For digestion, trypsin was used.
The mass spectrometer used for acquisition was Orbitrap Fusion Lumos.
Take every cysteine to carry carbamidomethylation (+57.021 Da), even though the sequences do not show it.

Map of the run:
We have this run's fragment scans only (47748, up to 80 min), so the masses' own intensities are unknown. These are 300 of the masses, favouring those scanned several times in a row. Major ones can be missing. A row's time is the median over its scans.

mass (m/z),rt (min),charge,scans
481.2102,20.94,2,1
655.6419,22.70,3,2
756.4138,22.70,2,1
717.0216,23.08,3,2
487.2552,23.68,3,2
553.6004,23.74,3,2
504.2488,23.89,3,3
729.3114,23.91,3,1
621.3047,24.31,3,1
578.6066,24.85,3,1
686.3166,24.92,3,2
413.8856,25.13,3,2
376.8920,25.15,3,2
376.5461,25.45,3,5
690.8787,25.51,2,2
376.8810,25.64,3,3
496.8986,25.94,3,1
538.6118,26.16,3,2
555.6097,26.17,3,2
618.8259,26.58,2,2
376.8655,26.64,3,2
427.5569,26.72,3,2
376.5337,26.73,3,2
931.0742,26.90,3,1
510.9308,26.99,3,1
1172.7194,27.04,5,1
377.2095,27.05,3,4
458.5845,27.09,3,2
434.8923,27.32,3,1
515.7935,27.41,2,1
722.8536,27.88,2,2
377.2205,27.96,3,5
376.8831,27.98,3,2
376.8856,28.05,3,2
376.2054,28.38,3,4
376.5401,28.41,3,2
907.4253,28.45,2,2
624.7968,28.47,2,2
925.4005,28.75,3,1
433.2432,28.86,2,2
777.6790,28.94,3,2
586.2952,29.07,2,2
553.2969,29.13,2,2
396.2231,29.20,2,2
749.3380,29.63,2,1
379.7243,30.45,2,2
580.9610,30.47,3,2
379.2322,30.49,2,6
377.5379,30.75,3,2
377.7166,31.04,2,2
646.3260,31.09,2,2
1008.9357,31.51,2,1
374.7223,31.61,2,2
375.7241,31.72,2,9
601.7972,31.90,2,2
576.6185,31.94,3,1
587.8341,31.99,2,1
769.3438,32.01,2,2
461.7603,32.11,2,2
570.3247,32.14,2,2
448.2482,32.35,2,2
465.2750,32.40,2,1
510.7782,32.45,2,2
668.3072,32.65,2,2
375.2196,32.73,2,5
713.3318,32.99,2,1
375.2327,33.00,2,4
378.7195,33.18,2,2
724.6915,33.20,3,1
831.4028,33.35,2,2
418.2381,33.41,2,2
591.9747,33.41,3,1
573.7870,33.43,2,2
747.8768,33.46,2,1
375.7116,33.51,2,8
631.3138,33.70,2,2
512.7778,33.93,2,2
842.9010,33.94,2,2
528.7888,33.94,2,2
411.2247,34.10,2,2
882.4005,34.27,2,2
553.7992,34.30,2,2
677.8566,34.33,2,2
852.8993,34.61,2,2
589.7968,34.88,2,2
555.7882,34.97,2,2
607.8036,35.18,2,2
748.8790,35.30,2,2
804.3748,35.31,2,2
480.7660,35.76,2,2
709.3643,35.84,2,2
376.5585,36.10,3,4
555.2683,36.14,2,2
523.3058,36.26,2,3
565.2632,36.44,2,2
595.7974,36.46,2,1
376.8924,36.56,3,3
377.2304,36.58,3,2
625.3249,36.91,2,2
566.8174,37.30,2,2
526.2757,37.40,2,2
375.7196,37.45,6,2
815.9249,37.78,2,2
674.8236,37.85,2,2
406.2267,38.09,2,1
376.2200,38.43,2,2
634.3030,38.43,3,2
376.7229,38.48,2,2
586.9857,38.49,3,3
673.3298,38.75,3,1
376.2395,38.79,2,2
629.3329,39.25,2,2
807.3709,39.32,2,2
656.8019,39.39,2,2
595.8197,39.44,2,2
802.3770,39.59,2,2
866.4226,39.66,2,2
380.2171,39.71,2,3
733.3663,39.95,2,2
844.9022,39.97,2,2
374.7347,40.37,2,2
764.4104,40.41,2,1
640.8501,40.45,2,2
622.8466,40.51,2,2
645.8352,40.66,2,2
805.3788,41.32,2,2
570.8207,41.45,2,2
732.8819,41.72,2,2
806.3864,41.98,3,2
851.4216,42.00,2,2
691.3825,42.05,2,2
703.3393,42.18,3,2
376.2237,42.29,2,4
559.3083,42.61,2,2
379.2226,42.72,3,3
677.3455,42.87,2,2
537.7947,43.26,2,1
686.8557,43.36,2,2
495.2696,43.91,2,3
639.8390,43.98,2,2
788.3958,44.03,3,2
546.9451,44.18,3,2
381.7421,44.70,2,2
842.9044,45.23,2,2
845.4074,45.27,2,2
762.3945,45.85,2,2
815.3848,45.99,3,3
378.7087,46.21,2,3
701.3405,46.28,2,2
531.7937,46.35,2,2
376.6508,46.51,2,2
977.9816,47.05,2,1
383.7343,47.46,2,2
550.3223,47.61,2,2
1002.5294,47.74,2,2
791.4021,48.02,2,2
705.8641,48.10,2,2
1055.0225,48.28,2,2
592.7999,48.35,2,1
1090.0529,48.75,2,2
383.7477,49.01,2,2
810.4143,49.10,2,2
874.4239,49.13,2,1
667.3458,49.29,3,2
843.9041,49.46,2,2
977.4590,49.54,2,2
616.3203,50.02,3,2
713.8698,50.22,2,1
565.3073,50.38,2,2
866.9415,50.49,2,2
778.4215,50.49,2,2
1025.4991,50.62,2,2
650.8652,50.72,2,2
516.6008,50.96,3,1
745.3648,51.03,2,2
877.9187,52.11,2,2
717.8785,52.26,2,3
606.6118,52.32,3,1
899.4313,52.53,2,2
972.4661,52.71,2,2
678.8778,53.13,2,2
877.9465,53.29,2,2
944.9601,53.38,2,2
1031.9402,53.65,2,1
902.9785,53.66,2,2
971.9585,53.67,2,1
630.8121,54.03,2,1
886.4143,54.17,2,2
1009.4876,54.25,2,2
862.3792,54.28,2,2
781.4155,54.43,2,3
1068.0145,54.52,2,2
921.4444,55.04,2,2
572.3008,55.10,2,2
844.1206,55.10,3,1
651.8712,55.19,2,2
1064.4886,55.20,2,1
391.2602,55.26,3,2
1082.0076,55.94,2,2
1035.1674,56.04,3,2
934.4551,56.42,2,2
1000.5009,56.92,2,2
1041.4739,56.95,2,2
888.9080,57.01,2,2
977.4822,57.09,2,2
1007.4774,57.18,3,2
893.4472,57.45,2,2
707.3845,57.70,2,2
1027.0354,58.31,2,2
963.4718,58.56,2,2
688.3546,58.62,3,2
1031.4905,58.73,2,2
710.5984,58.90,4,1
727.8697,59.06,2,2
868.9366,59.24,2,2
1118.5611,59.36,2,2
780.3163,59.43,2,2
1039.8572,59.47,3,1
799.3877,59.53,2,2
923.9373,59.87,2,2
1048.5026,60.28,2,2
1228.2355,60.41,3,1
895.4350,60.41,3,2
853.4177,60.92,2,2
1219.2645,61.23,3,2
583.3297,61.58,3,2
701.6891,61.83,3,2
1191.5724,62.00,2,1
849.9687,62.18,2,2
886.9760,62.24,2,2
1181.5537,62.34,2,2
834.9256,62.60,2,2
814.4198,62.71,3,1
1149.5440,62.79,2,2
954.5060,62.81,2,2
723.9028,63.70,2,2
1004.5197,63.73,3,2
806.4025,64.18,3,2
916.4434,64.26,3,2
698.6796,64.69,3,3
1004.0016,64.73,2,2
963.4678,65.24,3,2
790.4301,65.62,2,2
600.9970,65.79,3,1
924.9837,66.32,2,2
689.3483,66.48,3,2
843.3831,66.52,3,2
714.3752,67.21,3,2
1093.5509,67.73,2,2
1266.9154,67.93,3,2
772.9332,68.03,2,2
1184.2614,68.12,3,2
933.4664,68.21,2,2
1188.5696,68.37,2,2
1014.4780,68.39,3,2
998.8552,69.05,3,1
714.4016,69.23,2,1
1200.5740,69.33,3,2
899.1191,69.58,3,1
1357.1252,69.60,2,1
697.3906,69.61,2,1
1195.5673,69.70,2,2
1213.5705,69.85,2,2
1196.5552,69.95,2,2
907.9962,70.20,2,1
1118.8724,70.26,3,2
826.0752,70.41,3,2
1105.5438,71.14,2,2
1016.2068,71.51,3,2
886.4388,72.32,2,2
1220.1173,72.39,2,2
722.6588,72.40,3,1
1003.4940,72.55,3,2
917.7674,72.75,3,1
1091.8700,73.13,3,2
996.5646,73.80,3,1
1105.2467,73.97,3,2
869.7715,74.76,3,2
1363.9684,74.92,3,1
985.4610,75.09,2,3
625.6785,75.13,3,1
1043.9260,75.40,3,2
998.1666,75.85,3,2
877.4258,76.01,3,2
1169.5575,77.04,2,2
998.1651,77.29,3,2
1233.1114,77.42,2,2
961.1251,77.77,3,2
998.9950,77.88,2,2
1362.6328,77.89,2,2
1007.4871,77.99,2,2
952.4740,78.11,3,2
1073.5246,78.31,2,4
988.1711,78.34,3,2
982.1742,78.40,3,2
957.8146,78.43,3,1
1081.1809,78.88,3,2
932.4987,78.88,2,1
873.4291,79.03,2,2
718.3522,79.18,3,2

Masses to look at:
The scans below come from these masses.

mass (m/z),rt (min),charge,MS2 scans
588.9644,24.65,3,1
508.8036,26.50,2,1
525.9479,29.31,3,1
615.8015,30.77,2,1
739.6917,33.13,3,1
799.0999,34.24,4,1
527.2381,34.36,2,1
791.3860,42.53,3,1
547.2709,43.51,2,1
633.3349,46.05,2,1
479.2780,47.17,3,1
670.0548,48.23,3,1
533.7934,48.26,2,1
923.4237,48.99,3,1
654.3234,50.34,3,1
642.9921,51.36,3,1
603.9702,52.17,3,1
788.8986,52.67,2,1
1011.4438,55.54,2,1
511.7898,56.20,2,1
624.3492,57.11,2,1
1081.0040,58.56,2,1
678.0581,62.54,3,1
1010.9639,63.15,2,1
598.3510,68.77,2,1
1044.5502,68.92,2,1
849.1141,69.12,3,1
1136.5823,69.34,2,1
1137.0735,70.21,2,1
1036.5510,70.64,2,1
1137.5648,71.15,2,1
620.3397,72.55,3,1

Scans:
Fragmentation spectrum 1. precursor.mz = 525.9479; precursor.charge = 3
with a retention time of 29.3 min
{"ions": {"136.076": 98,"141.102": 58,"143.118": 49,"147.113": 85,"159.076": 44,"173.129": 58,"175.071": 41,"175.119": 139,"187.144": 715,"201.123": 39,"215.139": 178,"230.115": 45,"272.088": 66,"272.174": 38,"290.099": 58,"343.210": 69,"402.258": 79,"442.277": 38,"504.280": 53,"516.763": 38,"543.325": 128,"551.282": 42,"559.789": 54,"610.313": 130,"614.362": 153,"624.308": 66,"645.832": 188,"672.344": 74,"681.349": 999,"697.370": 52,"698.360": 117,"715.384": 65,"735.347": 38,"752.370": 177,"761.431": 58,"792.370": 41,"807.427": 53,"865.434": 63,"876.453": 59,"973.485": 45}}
Annotation: 175.119 y1, 187.144 a2, 215.139 b2, 230.115 int. TQ, 402.258 y3, 551.282 y9-NH3^2+, 559.789 y9^2+, 610.313 y10^2+, 645.832 y11^2+, 672.344 y12-H2O^2+, 681.349 y12^2+, 697.370 y6-H2O, 698.360 y6-NH3, 715.384 y6, 973.485 y8-NH3
ID: TIAATQFQPTDARR (very high)

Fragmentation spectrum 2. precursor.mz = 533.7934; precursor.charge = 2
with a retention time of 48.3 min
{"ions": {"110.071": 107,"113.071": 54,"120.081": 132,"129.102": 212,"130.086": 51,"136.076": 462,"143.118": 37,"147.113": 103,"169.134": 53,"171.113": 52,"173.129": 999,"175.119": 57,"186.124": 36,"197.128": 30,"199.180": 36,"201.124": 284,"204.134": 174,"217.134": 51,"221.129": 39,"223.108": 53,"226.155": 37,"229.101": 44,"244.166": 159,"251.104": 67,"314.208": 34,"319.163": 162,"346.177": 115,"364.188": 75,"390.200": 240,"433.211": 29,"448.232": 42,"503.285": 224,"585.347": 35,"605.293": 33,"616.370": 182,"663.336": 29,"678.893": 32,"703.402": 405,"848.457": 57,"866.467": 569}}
Annotation: 129.102 y1-H2O, 130.086 y1-NH3, 136.076 imm(Y), 147.113 y1, 173.129 a2, 186.124 y2-H2O, 201.124 b2, 204.134 y2, 223.108 int. YS-CO, 251.104 int. YS, 314.208 int. SLI, 319.163 y3, 346.177 b3-H2O, 364.188 b3, 390.200 y4, 433.211 b4-H2O, 503.285 y5, 616.370 y6, 703.402 y7, 848.457 y8-H2O, 866.467 y8
ID: SLYSLIADGK (low) or SLYSLLADGK (low)

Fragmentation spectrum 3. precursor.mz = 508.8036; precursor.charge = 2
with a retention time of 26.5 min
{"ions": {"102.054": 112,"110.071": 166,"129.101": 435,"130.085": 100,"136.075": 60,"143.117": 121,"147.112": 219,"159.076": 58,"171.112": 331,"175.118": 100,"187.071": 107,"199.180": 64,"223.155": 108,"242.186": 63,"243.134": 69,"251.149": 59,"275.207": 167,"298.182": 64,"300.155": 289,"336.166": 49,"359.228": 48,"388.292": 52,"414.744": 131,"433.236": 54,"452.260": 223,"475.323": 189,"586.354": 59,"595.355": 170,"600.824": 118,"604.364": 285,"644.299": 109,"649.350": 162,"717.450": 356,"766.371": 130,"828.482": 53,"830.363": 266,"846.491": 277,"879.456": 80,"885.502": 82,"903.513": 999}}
Annotation: 102.054 imm(E), 129.101 y1-H2O, 130.085 y1-NH3, 143.117 a2, 147.112 y1, 159.076 int. GE-CO, 171.112 b2, 187.071 int. GE, 242.186 int. LK, 243.134 int. EL, 275.207 y2, 300.155 b3, 359.228 y6^2+, 388.292 y3, 414.744 y7-H2O^2+, 452.260 y8^2+, 475.323 y4, 586.354 y5-H2O, 604.364 y5, 717.450 y6, 828.482 y7-H2O, 846.491 y7, 885.502 y8-H2O, 903.513 y8
ID: LGELESLKK (very high)

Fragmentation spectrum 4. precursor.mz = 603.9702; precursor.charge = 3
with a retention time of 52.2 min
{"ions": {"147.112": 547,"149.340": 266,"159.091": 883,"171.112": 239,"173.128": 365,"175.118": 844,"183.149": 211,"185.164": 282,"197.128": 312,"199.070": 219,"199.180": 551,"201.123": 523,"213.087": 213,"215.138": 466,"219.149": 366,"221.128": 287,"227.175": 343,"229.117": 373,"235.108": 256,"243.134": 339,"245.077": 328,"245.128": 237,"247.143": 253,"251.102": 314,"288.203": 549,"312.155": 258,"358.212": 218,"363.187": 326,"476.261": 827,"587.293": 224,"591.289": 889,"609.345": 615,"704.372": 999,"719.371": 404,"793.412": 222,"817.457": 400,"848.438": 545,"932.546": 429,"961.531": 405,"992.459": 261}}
Annotation: 159.091 imm(W), 175.118 y1, 476.261 y4, 591.289 y5, 704.372 y6, 817.457 y7, 992.459 b9
ID: M[Oxidation]KELSGGSWLLDGFPR at M+1 (high)

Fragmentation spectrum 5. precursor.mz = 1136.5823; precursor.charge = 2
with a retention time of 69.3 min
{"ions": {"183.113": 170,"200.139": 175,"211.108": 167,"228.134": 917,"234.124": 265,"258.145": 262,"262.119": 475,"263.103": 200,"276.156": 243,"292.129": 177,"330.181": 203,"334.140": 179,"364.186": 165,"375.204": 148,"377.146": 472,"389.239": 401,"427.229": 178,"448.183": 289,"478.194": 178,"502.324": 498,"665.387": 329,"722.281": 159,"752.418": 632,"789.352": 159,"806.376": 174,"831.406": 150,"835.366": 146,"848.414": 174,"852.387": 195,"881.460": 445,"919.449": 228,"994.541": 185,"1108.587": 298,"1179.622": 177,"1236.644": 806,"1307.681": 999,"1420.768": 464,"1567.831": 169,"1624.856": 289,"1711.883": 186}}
Annotation: 200.139 a2, 211.108 b2-NH3, 228.134 b2, 234.124 int. NF-CO, 258.145 y2-H2O, 262.119 int. NF, 263.103 int. FD, 276.156 y2, 292.129 int. SGF, 334.140 int. FDA, 364.186 int. SYL, 375.204 b3, 377.146 int. NFD, 389.239 y3, 448.183 int. NFDA, 502.324 y4, 665.387 y5, 752.418 y6, 835.366 b8-NH3, 852.387 b8, 881.460 y7, 994.541 y8, 1108.587 y9, 1179.622 y10, 1236.644 y11, 1307.681 y12, 1420.768 y13, 1567.831 y14, 1624.856 y15, 1711.883 y16
ID: INFDASGFIAGANIESYLLEK (very high)

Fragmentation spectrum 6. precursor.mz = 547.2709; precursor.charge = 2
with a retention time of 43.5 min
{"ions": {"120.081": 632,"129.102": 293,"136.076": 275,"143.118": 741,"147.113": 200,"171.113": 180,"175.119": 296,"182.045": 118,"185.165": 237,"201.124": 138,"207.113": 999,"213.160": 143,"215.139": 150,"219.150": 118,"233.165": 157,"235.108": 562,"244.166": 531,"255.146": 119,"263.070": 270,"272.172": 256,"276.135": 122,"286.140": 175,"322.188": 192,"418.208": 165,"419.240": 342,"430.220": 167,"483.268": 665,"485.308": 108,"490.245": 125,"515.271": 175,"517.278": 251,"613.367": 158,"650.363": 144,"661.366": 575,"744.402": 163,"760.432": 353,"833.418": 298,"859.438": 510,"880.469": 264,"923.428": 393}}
Annotation: 120.081 imm(F), 143.118 a2, 171.113 b2, 175.119 y1, 255.146 y2-NH3, 272.172 y2, 286.140 b3, 419.240 y3, 515.271 p-CH4SO^2+, 661.366 y5, 744.402 y6-CH4SO, 923.428 y7
ID: GIDM[Oxidation]IEFPR (very high)

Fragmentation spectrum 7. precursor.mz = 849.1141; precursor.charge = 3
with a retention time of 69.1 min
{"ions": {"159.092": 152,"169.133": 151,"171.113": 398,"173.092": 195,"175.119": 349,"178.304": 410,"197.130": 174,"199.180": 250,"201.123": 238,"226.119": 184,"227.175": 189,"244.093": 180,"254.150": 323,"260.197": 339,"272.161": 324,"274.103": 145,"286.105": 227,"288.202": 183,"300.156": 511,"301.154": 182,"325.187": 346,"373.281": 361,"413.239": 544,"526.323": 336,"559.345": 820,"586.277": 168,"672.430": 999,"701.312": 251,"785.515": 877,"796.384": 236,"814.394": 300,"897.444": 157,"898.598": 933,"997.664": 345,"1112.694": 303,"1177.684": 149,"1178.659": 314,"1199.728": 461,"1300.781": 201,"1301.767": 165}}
Annotation: 171.113 b2, 173.092 int. AT, 199.180 int. LI-CO, 227.175 int. LI, 244.093 int. QD, 254.150 b3-H2O, 260.197 y2, 272.161 b3, 274.103 int. TGD, 300.156 int. IGE, 325.187 b4-H2O, 373.281 y3, 413.239 int. IIGE, 559.345 y5, 672.430 y6, 701.312 b7, 785.515 y7, 796.384 b8-H2O, 814.394 b8, 898.598 y8, 997.664 y9, 1112.694 y10, 1199.728 y11, 1300.781 y12
ID: VATAQDDITGDGTTSN[Deamidated]VLIIGELLK (very high)

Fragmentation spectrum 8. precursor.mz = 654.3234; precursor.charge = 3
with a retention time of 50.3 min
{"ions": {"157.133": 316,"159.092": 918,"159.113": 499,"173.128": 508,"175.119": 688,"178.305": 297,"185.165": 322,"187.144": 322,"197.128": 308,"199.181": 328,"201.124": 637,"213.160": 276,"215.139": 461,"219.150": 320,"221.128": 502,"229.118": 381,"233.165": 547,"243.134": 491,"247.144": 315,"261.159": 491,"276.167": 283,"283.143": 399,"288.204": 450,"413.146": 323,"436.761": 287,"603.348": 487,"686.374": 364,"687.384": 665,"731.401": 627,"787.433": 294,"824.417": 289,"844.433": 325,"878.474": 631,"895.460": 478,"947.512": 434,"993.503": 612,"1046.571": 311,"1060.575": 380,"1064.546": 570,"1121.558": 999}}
Annotation: none
ID: unidentified

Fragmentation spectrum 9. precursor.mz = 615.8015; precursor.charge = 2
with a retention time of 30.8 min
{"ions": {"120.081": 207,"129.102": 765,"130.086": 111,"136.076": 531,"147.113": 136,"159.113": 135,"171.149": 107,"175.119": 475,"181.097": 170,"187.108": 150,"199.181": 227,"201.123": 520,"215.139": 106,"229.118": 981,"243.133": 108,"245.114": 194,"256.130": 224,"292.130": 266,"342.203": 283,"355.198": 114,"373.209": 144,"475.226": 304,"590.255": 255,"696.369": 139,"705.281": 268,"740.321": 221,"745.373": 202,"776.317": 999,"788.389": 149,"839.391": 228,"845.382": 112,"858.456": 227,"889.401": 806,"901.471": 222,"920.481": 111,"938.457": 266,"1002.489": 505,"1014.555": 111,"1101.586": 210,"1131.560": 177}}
Annotation: 175.119 y1, 201.123 a2, 215.139 int. EI-CO, 229.118 b2, 243.133 int. EI, 342.203 b3, 475.226 y4, 590.255 y5, 705.281 y6, 776.317 y7, 889.401 y8, 1002.489 y9
ID: VEIIAN[Deamidated]DQGN[Deamidated]R (high)

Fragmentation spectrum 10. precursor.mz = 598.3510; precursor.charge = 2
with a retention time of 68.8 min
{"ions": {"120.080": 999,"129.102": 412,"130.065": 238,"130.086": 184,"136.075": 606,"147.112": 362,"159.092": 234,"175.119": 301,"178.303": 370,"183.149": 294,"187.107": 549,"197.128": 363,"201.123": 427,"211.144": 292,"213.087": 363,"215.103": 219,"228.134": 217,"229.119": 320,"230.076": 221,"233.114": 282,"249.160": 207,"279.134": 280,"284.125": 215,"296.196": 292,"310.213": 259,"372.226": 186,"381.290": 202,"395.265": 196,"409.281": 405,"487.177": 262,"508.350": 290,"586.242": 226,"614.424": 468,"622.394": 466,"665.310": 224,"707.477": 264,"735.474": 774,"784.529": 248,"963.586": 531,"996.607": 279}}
Annotation: 183.149 a2, 211.144 b2, 215.103 y2-H2O, 228.134 int. GGL, 233.114 y2, 296.196 int. PVV, 310.213 b3, 381.290 a4, 395.265 int. PVVV, 409.281 b4, 508.350 b5, 622.394 b7, 735.474 b8, 963.586 b10
ID: LPVVVGGLLDVD (very high)

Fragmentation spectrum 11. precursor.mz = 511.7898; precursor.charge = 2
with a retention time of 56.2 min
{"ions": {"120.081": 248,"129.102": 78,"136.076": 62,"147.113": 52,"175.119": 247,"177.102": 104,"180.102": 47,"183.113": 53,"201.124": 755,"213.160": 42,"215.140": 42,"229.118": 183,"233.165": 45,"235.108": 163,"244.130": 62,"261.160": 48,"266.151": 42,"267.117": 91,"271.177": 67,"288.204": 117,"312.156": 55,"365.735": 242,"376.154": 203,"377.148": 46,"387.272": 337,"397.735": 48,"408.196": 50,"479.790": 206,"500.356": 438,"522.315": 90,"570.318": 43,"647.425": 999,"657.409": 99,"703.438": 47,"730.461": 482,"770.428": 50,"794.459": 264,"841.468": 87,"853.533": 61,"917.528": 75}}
Annotation: 120.081 imm(F), 175.119 y1, 201.124 a2, 213.160 int. IV, 229.118 b2, 233.165 int. FI-CO, 261.160 int. FI, 271.177 y2-NH3, 288.204 y2, 312.156 b3-CH4SO, 365.735 y6-CH4SO^2+, 376.154 b3, 387.272 y3, 397.735 y6^2+, 408.196 int. LM[Oxidation]F, 479.790 p-CH4SO^2+, 500.356 y4, 647.425 y5, 730.461 y6-CH4SO, 794.459 y6
ID: N[Deamidated]LM[Oxidation]FIVLR (moderate) or N[Deamidated]LM[Oxidation]FLVLR (very low)

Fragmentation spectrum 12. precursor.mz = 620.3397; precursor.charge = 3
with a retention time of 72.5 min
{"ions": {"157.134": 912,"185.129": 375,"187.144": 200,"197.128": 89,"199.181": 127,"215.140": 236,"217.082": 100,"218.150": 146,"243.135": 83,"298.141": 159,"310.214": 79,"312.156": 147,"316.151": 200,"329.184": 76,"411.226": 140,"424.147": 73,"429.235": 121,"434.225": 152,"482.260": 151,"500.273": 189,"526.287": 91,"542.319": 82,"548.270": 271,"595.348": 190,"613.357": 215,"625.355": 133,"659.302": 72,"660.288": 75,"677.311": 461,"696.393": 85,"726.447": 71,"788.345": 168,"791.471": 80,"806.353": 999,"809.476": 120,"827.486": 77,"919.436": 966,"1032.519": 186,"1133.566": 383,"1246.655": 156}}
Annotation: 157.134 a2, 185.129 b2, 187.144 int. TI-CO, 197.128 int. TI-H2O, 215.140 int. TI, 217.082 int. DT, 218.150 y2, 243.135 int. IE, 298.141 int. VDT-H2O, 316.151 int. VDT, 329.184 y3-H2O, 429.235 int. IVDT, 434.225 y4, 482.260 b5-H2O, 500.273 b5, 548.270 y5, 595.348 b6-H2O, 613.357 b6, 659.302 y6-H2O, 660.288 y6-NH3, 677.311 y6, 726.447 b7, 788.345 y7-H2O, 806.353 y7, 809.476 b8-H2O, 827.486 b8, 919.436 y8, 1032.519 y9, 1133.566 y10, 1246.655 y11
ID: AIVDTIITIIEENSEAK (very high)

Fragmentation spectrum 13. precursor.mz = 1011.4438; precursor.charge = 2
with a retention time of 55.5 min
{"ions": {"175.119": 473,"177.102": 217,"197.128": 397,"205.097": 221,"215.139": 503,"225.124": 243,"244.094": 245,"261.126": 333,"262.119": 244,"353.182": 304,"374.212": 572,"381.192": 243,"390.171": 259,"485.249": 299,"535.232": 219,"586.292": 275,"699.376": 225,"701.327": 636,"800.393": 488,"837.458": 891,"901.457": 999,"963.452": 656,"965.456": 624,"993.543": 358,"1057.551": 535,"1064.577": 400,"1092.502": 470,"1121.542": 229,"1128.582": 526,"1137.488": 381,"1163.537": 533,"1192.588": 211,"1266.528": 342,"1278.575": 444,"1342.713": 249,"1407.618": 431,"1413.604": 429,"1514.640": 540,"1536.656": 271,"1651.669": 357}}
Annotation: 175.119 y1, 177.102 a2, 205.097 b2, 262.119 b3, 535.232 y4, 1137.488 y10, 1266.528 y11, 1413.604 y12, 1514.640 y13
ID: GFGFVTFESSEAVEEACR (high)

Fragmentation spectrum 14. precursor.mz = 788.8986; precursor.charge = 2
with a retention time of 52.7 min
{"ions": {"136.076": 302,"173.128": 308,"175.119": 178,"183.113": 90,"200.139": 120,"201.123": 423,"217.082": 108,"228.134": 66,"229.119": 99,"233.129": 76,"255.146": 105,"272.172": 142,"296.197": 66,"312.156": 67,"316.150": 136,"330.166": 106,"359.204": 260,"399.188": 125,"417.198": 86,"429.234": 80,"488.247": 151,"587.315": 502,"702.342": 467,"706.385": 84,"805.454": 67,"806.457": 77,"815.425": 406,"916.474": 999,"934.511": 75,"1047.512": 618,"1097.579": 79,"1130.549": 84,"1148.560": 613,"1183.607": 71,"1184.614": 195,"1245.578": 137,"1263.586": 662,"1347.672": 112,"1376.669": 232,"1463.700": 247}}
Annotation: 173.128 a2, 175.119 y1, 183.113 b2-H2O, 201.123 b2, 217.082 int. N[Deamidated]T, 229.119 int. LN[Deamidated], 255.146 y2-NH3, 272.172 y2, 296.197 b3-H2O, 312.156 int. LN[Deamidated]T-H2O, 316.150 int. SLN[Deamidated], 330.166 int. LN[Deamidated]T, 359.204 y3, 417.198 int. SLN[Deamidated]T, 429.234 b4, 488.247 y4, 587.315 y5, 702.342 y6, 815.425 y7, 916.474 y8, 1047.512 y9, 1130.549 y10-H2O, 1148.560 y10, 1245.578 y11-H2O, 1263.586 y11, 1376.669 y12, 1463.700 y13
ID: ISLN[Deamidated]TMTLN[Deamidated]VESPR (very high)

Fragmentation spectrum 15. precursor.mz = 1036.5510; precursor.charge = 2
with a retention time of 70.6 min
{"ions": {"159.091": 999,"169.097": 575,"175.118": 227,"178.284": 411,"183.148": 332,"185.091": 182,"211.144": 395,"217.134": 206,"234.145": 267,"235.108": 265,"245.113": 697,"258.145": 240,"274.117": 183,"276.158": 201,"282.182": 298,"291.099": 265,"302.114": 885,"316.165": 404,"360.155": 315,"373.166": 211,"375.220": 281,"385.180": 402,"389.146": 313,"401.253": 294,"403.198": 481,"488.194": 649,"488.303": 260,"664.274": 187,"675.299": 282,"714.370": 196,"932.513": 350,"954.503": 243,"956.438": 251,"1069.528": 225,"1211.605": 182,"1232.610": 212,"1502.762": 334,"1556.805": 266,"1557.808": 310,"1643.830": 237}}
Annotation: 159.091 imm(W), 183.148 a2, 211.144 b2, 258.145 y2-H2O, 276.158 y2, 282.182 b3, 316.165 int. PAF, 375.220 y3, 403.198 int. PAFS, 488.303 y4, 932.513 y8, 954.503 b9, 1211.605 b11, 1232.610 y10, 1556.805 y13, 1557.808 y13 13C, 1643.830 y14
ID: IPAFSPLNNWAMELLVEK (very high)

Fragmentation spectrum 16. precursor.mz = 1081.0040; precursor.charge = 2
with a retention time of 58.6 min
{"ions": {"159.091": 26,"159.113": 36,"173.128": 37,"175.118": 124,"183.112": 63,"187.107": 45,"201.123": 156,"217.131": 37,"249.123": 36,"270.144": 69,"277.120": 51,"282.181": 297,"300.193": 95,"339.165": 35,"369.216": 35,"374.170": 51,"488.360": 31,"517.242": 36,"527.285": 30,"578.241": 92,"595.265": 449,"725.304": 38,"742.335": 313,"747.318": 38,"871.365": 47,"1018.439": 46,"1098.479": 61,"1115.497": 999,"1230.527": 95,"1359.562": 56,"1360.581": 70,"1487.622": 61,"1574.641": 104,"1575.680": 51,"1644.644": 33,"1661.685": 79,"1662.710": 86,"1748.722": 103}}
Annotation: 173.128 int. IS-CO, 175.118 y1, 183.112 int. IS-H2O, 201.123 int. IS, 249.123 int. FE-CO, 277.120 int. FE, 282.181 int. VIS-H2O, 300.193 int. VIS, 374.170 int. EPF, 578.241 y4-NH3, 595.265 y4, 725.304 y5-NH3, 742.335 y5, 871.365 y6, 1018.439 y7, 1098.479 y8-NH3, 1115.497 y8, 1359.562 y10, 1487.622 y11
ID: IAVISSTQDEPFEFPCYR at M+2 (moderate) or IAVISSTQ[Deamidated]DEPFEFPCYR at M+1 (very low)

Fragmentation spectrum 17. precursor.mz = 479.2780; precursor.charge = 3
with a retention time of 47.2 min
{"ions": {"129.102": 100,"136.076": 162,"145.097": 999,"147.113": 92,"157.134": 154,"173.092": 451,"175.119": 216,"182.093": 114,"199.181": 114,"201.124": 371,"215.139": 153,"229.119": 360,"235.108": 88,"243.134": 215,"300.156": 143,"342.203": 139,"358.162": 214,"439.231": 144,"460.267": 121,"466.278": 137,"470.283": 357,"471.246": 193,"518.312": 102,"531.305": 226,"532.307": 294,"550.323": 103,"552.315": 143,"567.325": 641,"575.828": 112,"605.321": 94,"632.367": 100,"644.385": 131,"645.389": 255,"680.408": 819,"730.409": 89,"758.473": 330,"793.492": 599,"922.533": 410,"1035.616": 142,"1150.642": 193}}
Annotation: 129.102 y1-H2O, 136.076 imm(Y), 145.097 a2, 147.113 y1, 173.092 b2, 201.124 int. LD-CO, 215.139 int. LT, 229.119 int. LD, 243.134 int. LE, 300.156 int. ALD, 342.203 int. LDL, 358.162 int. DLE, 466.278 y3, 471.246 int. LDLE, 518.312 y8^2+, 567.325 y4, 575.828 y9^2+, 632.367 y10^2+, 680.408 y5, 793.492 y6, 922.533 y7, 1035.616 y8, 1150.642 y9
ID: TALDLEILTYRK (very high)

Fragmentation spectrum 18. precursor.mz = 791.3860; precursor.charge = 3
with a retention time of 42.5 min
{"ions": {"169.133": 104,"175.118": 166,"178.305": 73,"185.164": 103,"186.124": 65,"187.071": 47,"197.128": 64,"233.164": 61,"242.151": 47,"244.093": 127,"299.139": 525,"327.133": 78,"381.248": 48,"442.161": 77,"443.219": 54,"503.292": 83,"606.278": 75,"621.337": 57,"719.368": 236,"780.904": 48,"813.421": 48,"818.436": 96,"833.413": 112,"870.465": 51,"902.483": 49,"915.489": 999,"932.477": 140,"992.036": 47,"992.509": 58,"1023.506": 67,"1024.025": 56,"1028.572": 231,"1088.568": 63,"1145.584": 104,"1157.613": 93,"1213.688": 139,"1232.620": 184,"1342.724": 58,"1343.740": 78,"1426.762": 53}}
Annotation: 169.133 int. PV-CO, 175.118 y1, 186.124 int. GK, 187.071 int. EG, 197.128 int. PV, 242.151 int. QL, 244.093 int. DQ, 299.139 a2, 327.133 b2, 442.161 b3, 503.292 y4, 719.368 y6, 780.904 y14^2+, 818.436 y7, 915.489 y8, 1023.506 y18^2+, 1028.572 y9, 1213.688 y11, 1342.724 y12
ID: YYDQLEAM[Oxidation]EGKLPVSESQIR (very high)

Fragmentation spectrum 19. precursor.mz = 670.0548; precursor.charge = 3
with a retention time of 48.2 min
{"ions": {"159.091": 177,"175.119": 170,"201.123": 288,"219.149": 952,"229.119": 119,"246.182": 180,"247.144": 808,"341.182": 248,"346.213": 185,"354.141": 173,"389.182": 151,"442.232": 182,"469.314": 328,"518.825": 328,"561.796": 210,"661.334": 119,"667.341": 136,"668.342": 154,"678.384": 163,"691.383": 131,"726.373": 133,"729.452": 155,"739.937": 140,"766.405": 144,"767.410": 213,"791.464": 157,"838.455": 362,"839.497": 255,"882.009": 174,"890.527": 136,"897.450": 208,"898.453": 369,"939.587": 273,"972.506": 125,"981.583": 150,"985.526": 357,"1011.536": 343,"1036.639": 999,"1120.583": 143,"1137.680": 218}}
Annotation: 219.149 a2, 246.182 y2, 247.144 b2, 346.213 b3, 518.825 y9^2+, 678.384 int. PPIQEI, 729.452 y6, 939.587 y8, 972.506 b9, 1036.639 y9, 1137.680 y10
ID: VFVAN[Deamidated]PNKTPPIQEILVK (low) or VFVANPN[Deamidated]KTPPIQEILVK (very low)

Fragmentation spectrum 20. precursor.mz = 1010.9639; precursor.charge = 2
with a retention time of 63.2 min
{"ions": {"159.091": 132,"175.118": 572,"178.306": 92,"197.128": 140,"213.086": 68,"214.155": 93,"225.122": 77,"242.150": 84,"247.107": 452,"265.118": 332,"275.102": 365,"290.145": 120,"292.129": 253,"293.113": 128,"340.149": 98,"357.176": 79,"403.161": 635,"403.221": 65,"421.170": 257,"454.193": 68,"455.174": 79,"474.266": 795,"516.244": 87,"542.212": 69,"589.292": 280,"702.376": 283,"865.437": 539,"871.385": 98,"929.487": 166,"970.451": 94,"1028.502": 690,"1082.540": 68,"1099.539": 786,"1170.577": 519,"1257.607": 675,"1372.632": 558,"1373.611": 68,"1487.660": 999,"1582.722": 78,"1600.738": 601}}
Annotation: 175.118 y1, 214.155 int. QL-CO, 242.150 int. QL, 265.118 a2, 275.102 b2-H2O, 290.145 y2, 292.129 int. YQ, 293.113 b2, 357.176 int. QLN[Deamidated], 403.161 b3-H2O, 421.170 b3, 474.266 y4, 516.244 b4-H2O, 589.292 y5, 702.376 y6, 865.437 y7, 1028.502 y8, 1099.539 y9, 1170.577 y10, 1257.607 y11, 1372.632 y12, 1487.660 y13, 1582.722 y14-H2O, 1600.738 y14
ID: EYQLN[Deamidated]DSAAYYLN[Deamidated]ALDR (very high)

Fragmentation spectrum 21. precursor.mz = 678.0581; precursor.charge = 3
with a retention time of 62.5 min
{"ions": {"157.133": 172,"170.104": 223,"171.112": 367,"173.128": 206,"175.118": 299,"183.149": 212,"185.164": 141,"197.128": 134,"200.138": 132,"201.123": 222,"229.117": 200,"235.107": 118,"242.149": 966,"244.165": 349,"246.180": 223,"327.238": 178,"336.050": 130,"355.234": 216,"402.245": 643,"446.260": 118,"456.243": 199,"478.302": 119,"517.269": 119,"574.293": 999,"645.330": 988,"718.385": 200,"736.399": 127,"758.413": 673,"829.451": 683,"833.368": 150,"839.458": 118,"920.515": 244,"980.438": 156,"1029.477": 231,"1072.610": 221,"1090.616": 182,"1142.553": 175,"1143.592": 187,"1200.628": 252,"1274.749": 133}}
Annotation: 171.112 b2, 173.128 int. SI-CO, 175.118 y1, 201.123 int. SI, 242.149 b3, 327.238 a4, 355.234 b4, 402.245 y4, 478.302 int. PLGPI, 517.269 y5, 574.293 y6, 645.330 y7, 758.413 y8, 829.451 y9, 839.458 y19^2+, 1072.610 b13-H2O, 1090.616 b13, 1200.628 y14, 1274.749 b15
ID: AVALPLGPIGGGSIALAGDGGLR (very high)

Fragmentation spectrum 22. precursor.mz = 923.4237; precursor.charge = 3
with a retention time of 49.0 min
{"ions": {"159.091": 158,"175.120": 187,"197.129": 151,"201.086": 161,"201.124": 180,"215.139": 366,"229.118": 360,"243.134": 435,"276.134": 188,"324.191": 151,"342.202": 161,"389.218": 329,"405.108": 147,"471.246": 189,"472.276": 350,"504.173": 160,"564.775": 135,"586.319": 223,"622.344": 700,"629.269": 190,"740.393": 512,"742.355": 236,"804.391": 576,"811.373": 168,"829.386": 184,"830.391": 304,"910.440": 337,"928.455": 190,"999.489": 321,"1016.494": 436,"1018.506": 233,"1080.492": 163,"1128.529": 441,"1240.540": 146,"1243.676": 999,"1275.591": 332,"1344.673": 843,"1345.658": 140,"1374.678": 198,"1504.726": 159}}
Annotation: 564.775 b10^2+, 629.269 b5, 740.393 y7-CH4SO, 742.355 b6, 804.391 y7, 811.373 b7-H2O, 829.386 b7, 910.440 b8-H2O, 928.455 b8, 999.489 b9, 1080.492 y9, 1128.529 b10, 1240.540 y10
ID: AYHEQLSVAEITN[Deamidated]ACFEPAN[Deamidated]QM[Oxidation]VK (moderate) or AYHEQLSVAEITN[Deamidated]ACFEPANQ[Deamidated]M[Oxidation]VK (very low)

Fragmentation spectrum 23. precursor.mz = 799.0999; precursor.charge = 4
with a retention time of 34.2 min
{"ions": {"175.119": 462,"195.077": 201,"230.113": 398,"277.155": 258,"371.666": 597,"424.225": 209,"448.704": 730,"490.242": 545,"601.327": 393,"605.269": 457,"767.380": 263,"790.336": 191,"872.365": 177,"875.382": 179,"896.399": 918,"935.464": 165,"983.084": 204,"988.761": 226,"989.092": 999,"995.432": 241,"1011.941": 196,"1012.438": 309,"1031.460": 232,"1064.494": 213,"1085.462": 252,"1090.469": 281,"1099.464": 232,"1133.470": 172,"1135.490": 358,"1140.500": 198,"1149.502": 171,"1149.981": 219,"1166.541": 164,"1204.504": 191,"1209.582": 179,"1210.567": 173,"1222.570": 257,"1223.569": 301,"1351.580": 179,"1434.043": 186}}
Annotation: 175.119 y1, 230.113 b2, 371.666 y5^2+, 448.704 y7^2+, 490.242 y3, 605.269 y4, 872.365 y15^2+, 875.382 b8, 896.399 y7, 988.761 y26^3+, 995.432 y17^2+, 1011.941 b18^2+, 1012.438 b18^2+ 13C, 1031.460 y27^3+, 1090.469 b20-NH3^2+, 1133.470 b10, 1140.500 b21-H2O^2+, 1149.502 b21^2+, 1204.504 b11, 1351.580 b12
ID: TQTSN[Deamidated]RADEEAFVADRDDSSTPGHDWER (moderate)

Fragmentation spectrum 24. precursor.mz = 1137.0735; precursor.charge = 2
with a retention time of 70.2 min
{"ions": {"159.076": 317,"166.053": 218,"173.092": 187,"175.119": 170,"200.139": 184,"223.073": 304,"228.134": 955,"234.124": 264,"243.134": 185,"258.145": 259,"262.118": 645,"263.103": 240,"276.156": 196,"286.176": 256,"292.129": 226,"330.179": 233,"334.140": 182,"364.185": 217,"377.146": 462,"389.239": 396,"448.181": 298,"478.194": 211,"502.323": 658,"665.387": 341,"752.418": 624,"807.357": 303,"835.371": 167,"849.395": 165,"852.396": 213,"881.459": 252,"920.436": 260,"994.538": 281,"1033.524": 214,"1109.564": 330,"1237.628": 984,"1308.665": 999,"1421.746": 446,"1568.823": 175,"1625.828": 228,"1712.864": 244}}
Relative to scan 5, the neutral mass is about 0.98 Da heavier. Recurring here: that scan's b8, y2, y3, y4, y5, y6, y7 and y8. Moved by the same mass: that scan's y9 to 1109.564, y11 to 1237.628, y12 to 1308.665, y13 to 1421.746, y14 to 1568.823.
Annotation: 159.076 int. AS, 200.139 a2, 228.134 b2, 234.124 int. NF-CO, 243.134 int. IE, 258.145 y2-H2O, 262.118 int. NF, 263.103 int. FD, 276.156 y2, 292.129 int. SGF, 334.140 int. FDA, 364.185 int. SYL, 377.146 int. NFD, 389.239 y3, 448.181 int. NFDA, 502.323 y4, 665.387 y5, 752.418 y6, 835.371 b8-NH3, 852.396 b8, 881.459 y7, 994.538 y8, 1109.564 y9, 1237.628 y11, 1308.665 y12, 1421.746 y13, 1568.823 y14, 1625.828 y15, 1712.864 y16
ID: INFDASGFIAGAN[Deamidated]IESYLLEK (very high)

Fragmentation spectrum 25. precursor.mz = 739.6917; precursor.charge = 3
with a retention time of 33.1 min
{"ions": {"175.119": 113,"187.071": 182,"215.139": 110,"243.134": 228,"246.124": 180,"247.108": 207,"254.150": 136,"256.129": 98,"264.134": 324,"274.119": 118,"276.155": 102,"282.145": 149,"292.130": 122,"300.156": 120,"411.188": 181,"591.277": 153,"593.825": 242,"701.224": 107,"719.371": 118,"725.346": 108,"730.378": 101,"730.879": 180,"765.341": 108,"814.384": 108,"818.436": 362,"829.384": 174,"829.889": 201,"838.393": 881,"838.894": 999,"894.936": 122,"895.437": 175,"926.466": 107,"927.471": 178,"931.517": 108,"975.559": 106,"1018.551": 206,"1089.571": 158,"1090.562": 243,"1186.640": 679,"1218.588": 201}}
Annotation: 175.119 y1, 282.145 b3-H2O, 300.156 b3, 411.188 b4-H2O, 725.346 y12^2+, 829.384 b15-H2O^2+, 829.889 b15-H2O^2+ 13C, 838.393 b15^2+, 838.894 b15^2+ 13C, 894.936 y15^2+, 895.437 y7-H2O
ID: EAVELEPDVQHGIEEVMHR (moderate)

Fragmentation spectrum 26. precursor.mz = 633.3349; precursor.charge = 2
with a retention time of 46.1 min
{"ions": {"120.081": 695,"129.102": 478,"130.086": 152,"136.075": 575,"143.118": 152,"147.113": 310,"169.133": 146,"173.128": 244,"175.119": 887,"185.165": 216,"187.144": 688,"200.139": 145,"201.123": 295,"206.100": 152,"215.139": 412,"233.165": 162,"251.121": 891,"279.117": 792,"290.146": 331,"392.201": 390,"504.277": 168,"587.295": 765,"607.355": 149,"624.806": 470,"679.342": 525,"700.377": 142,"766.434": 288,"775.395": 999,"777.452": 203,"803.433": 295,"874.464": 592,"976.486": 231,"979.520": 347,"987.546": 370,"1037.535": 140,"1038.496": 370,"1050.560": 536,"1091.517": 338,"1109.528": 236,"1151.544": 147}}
Annotation: 120.081 imm(F), 129.102 y1-H2O, 130.086 y1-NH3, 147.113 y1, 251.121 a2, 279.117 b2, 392.201 b3, 504.277 y5, 775.395 y8, 874.464 y9, 987.546 y10
ID: MFLVGVDNVGSK (high)

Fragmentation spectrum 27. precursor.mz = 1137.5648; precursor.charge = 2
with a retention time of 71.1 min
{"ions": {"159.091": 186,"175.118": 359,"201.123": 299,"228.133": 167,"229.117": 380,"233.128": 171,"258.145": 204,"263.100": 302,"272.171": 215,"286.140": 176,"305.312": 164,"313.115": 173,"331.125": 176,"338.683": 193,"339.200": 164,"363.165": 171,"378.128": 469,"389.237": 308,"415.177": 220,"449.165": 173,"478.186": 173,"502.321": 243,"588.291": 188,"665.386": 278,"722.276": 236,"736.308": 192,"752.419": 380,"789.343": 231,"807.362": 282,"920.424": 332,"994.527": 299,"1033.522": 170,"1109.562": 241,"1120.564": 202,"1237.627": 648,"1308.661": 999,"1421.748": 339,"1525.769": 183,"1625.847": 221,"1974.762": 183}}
Relative to scan 24, this peptide measures about 0.98 Da heavier. Recurring here: scan 24's y5, y6, y8, y9, y11, y12, y13 and y15. Shifted by that mass: that scan's b2 to 229.117.
Annotation: 201.123 a2, 229.117 b2, 258.145 y2-H2O, 263.100 int. N[Deamidated]F, 331.125 int. DASG, 363.165 int. ASGF, 378.128 int. N[Deamidated]FD, 389.237 y3, 449.165 int. N[Deamidated]FDA, 502.321 y4, 665.386 y5, 752.419 y6, 994.527 y8, 1109.562 y9, 1237.627 y11, 1308.661 y12, 1421.748 y13, 1625.847 y15
ID: IN[Deamidated]FDASGFIAGAN[Deamidated]IESYLLEK (high)

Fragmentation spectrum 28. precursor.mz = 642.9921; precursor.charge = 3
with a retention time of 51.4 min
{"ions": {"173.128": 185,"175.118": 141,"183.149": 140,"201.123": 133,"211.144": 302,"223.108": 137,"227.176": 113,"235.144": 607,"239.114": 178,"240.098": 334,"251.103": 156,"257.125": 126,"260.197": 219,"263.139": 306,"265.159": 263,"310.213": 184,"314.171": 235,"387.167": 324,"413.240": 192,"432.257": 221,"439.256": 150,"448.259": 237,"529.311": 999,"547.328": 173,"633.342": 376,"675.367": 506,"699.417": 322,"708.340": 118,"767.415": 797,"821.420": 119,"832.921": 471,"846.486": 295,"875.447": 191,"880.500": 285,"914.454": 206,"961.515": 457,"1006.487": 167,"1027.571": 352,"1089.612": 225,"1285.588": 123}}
Annotation: 173.128 int. SI-CO, 175.118 y1, 183.149 int. LP-CO, 201.123 int. SI, 211.144 int. LP, 235.144 a2, 263.139 b2, 265.159 y5^2+, 432.257 y4, 529.311 y5, 675.367 y12^2+, 699.417 y7, 708.340 int. PYKN[Deamidated]FG, 832.921 y15^2+, 846.486 y8, 914.454 y16^2+, 961.515 y9, 1089.612 y10, 1285.588 b11
ID: VYAEDPYKN[Deamidated]FGLPSIGR (very high)

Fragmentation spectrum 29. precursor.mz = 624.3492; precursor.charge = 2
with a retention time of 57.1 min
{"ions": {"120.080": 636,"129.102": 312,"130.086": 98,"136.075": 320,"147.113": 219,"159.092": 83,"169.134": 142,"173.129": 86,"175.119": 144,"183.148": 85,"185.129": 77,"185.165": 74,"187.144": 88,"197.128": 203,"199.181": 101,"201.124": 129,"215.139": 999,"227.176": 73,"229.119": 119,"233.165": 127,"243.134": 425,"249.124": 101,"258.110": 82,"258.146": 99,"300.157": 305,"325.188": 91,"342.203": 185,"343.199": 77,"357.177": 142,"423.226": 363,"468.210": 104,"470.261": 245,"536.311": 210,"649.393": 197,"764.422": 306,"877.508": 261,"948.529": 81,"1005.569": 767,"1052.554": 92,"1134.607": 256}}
Annotation: 120.080 imm(F), 129.102 y1-H2O, 130.086 y1-NH3, 147.113 y1, 185.129 int. AI, 199.181 int. LI-CO, 201.124 int. ID-CO, 215.139 a2, 227.176 int. LI, 229.119 int. ID, 243.134 b2, 258.110 int. EGA, 258.146 y2-H2O, 300.157 b3, 342.203 int. IDL, 357.177 int. GAID, 423.226 y3, 536.311 y4, 649.393 y5, 764.422 y6, 877.508 y7, 1005.569 y9, 1134.607 y10
ID: LEGAIDLIFEK (very high)

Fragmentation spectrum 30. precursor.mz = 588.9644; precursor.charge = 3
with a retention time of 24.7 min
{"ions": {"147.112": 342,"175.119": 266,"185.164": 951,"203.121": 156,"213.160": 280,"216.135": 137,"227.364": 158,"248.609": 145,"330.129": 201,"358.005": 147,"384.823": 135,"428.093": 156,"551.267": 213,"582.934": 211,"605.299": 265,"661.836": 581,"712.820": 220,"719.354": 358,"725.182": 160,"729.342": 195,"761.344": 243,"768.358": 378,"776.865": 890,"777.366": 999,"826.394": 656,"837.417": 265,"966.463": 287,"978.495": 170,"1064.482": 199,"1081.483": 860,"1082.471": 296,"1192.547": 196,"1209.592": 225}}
Annotation: 147.112 y1, 185.164 a2, 213.160 b2, 330.129 int. VDD, 551.267 y13^3+, 605.299 y9^2+, 661.836 y10^2+, 719.354 y11^2+, 768.358 y12-NH3^2+, 776.865 y12^2+, 777.366 y12^2+ 13C, 826.394 y13^2+, 837.417 y6, 966.463 y7, 1064.482 y8-NH3, 1081.483 y8, 1192.547 y9-NH3, 1209.592 y9
ID: IVDDLKDENEQYRK (very high)

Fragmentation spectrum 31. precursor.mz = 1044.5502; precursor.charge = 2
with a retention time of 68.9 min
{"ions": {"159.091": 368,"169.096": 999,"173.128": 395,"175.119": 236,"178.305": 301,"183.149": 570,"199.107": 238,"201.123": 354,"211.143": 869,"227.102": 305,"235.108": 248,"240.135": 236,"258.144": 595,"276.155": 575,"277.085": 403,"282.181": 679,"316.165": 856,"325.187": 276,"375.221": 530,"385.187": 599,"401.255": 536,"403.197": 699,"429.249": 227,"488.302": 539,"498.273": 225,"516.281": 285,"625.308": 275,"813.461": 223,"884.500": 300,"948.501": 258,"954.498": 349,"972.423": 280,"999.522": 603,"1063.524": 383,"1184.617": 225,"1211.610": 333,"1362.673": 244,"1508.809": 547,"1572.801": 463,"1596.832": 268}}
Relative to scan 15, the neutral mass is about 16.00 Da heavier. The peaks in common include that scan's b2, b3, b9, b11, y2, y3 and y4. Moved by the same mass: scan 15's y8 to 948.501, y13 to 1572.801.
Annotation: 159.091 imm(W), 169.096 int. PA, 183.149 a2, 211.143 b2, 235.108 int. FS, 258.144 y2-H2O, 276.155 y2, 277.085 int. M[Oxidation]E, 282.181 b3, 316.165 int. PAF, 325.187 int. PLN, 375.221 y3, 401.255 a4, 403.197 int. PAFS, 429.249 b4, 488.302 y4, 498.273 b5-H2O, 516.281 b5, 625.308 int. PLNNW, 884.500 y8-CH4SO, 948.501 y8, 954.498 b9, 1184.617 y10-CH4SO, 1211.610 b11, 1362.673 y11, 1508.809 y13-CH4SO, 1572.801 y13
ID: IPAFSPLNNWAM[Oxidation]ELLVEK (very high)

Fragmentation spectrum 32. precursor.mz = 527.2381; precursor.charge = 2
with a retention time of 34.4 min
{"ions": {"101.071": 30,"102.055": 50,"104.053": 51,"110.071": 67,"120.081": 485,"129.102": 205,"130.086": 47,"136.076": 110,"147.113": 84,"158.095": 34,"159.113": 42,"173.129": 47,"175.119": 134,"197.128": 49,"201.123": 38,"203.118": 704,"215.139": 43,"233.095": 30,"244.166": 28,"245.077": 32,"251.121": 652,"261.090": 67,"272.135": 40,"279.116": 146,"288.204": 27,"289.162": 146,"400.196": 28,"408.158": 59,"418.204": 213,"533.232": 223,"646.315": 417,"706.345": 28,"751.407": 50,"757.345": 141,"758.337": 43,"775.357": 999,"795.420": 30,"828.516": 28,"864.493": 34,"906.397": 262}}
Annotation: 102.055 imm(E), 104.053 imm(M), 120.081 imm(F), 158.095 y1-NH3, 175.119 y1, 233.095 int. ME-CO, 245.077 int. DE, 251.121 a2, 261.090 int. ME, 272.135 y2-NH3, 279.116 b2, 289.162 y2, 400.196 y3-H2O, 408.158 b3, 418.204 y3, 533.232 y4, 646.315 y5, 757.345 y6-H2O, 758.337 y6-NH3, 775.357 y6, 906.397 y7
ID: FMELDENR (very high)

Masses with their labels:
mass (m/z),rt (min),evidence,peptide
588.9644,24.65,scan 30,IVDDLKDENEQYRK
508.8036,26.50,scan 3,LGELESLKK
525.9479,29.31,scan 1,TIAATQFQPTDARR
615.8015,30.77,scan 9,VEIIAN[Deamidated]DQGN[Deamidated]R
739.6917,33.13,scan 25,EAVELEPDVQHGIEEVMHR (uncertain)
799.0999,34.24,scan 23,TQTSN[Deamidated]RADEEAFVADRDDSSTPGHDWER (uncertain)
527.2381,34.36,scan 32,FMELDENR
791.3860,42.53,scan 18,YYDQLEAM[Oxidation]EGKLPVSESQIR
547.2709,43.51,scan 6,GIDM[Oxidation]IEFPR
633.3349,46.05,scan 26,MFLVGVDNVGSK
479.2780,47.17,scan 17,TALDLEILTYRK
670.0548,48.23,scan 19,VFVAN[Deamidated]PNKTPPIQEILVK (site uncertain)
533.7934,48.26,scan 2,SLYSLIADGK (I or L uncertain)
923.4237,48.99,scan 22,AYHEQLSVAEITN[Deamidated]ACFEPAN[Deamidated]QM[Oxidation]VK (site uncertain)
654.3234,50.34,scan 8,no label
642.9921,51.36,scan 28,VYAEDPYKN[Deamidated]FGLPSIGR
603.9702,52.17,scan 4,M[Oxidation]KELSGGSWLLDGFPR at M+1
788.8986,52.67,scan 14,ISLN[Deamidated]TMTLN[Deamidated]VESPR
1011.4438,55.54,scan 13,GFGFVTFESSEAVEEACR
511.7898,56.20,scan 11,N[Deamidated]LM[Oxidation]FIVLR (I or L uncertain)
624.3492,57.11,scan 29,LEGAIDLIFEK
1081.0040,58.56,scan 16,IAVISSTQDEPFEFPCYR at M+2 (uncertain)
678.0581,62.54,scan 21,AVALPLGPIGGGSIALAGDGGLR
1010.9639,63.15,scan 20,EYQLN[Deamidated]DSAAYYLN[Deamidated]ALDR
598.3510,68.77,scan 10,LPVVVGGLLDVD
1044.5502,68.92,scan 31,IPAFSPLNNWAM[Oxidation]ELLVEK
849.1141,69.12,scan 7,VATAQDDITGDGTTSN[Deamidated]VLIIGELLK
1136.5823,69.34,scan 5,INFDASGFIAGANIESYLLEK
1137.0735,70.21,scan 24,INFDASGFIAGAN[Deamidated]IESYLLEK
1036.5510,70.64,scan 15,IPAFSPLNNWAMELLVEK
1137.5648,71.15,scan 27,IN[Deamidated]FDASGFIAGAN[Deamidated]IESYLLEK
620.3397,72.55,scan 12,AIVDTIITIIEENSEAK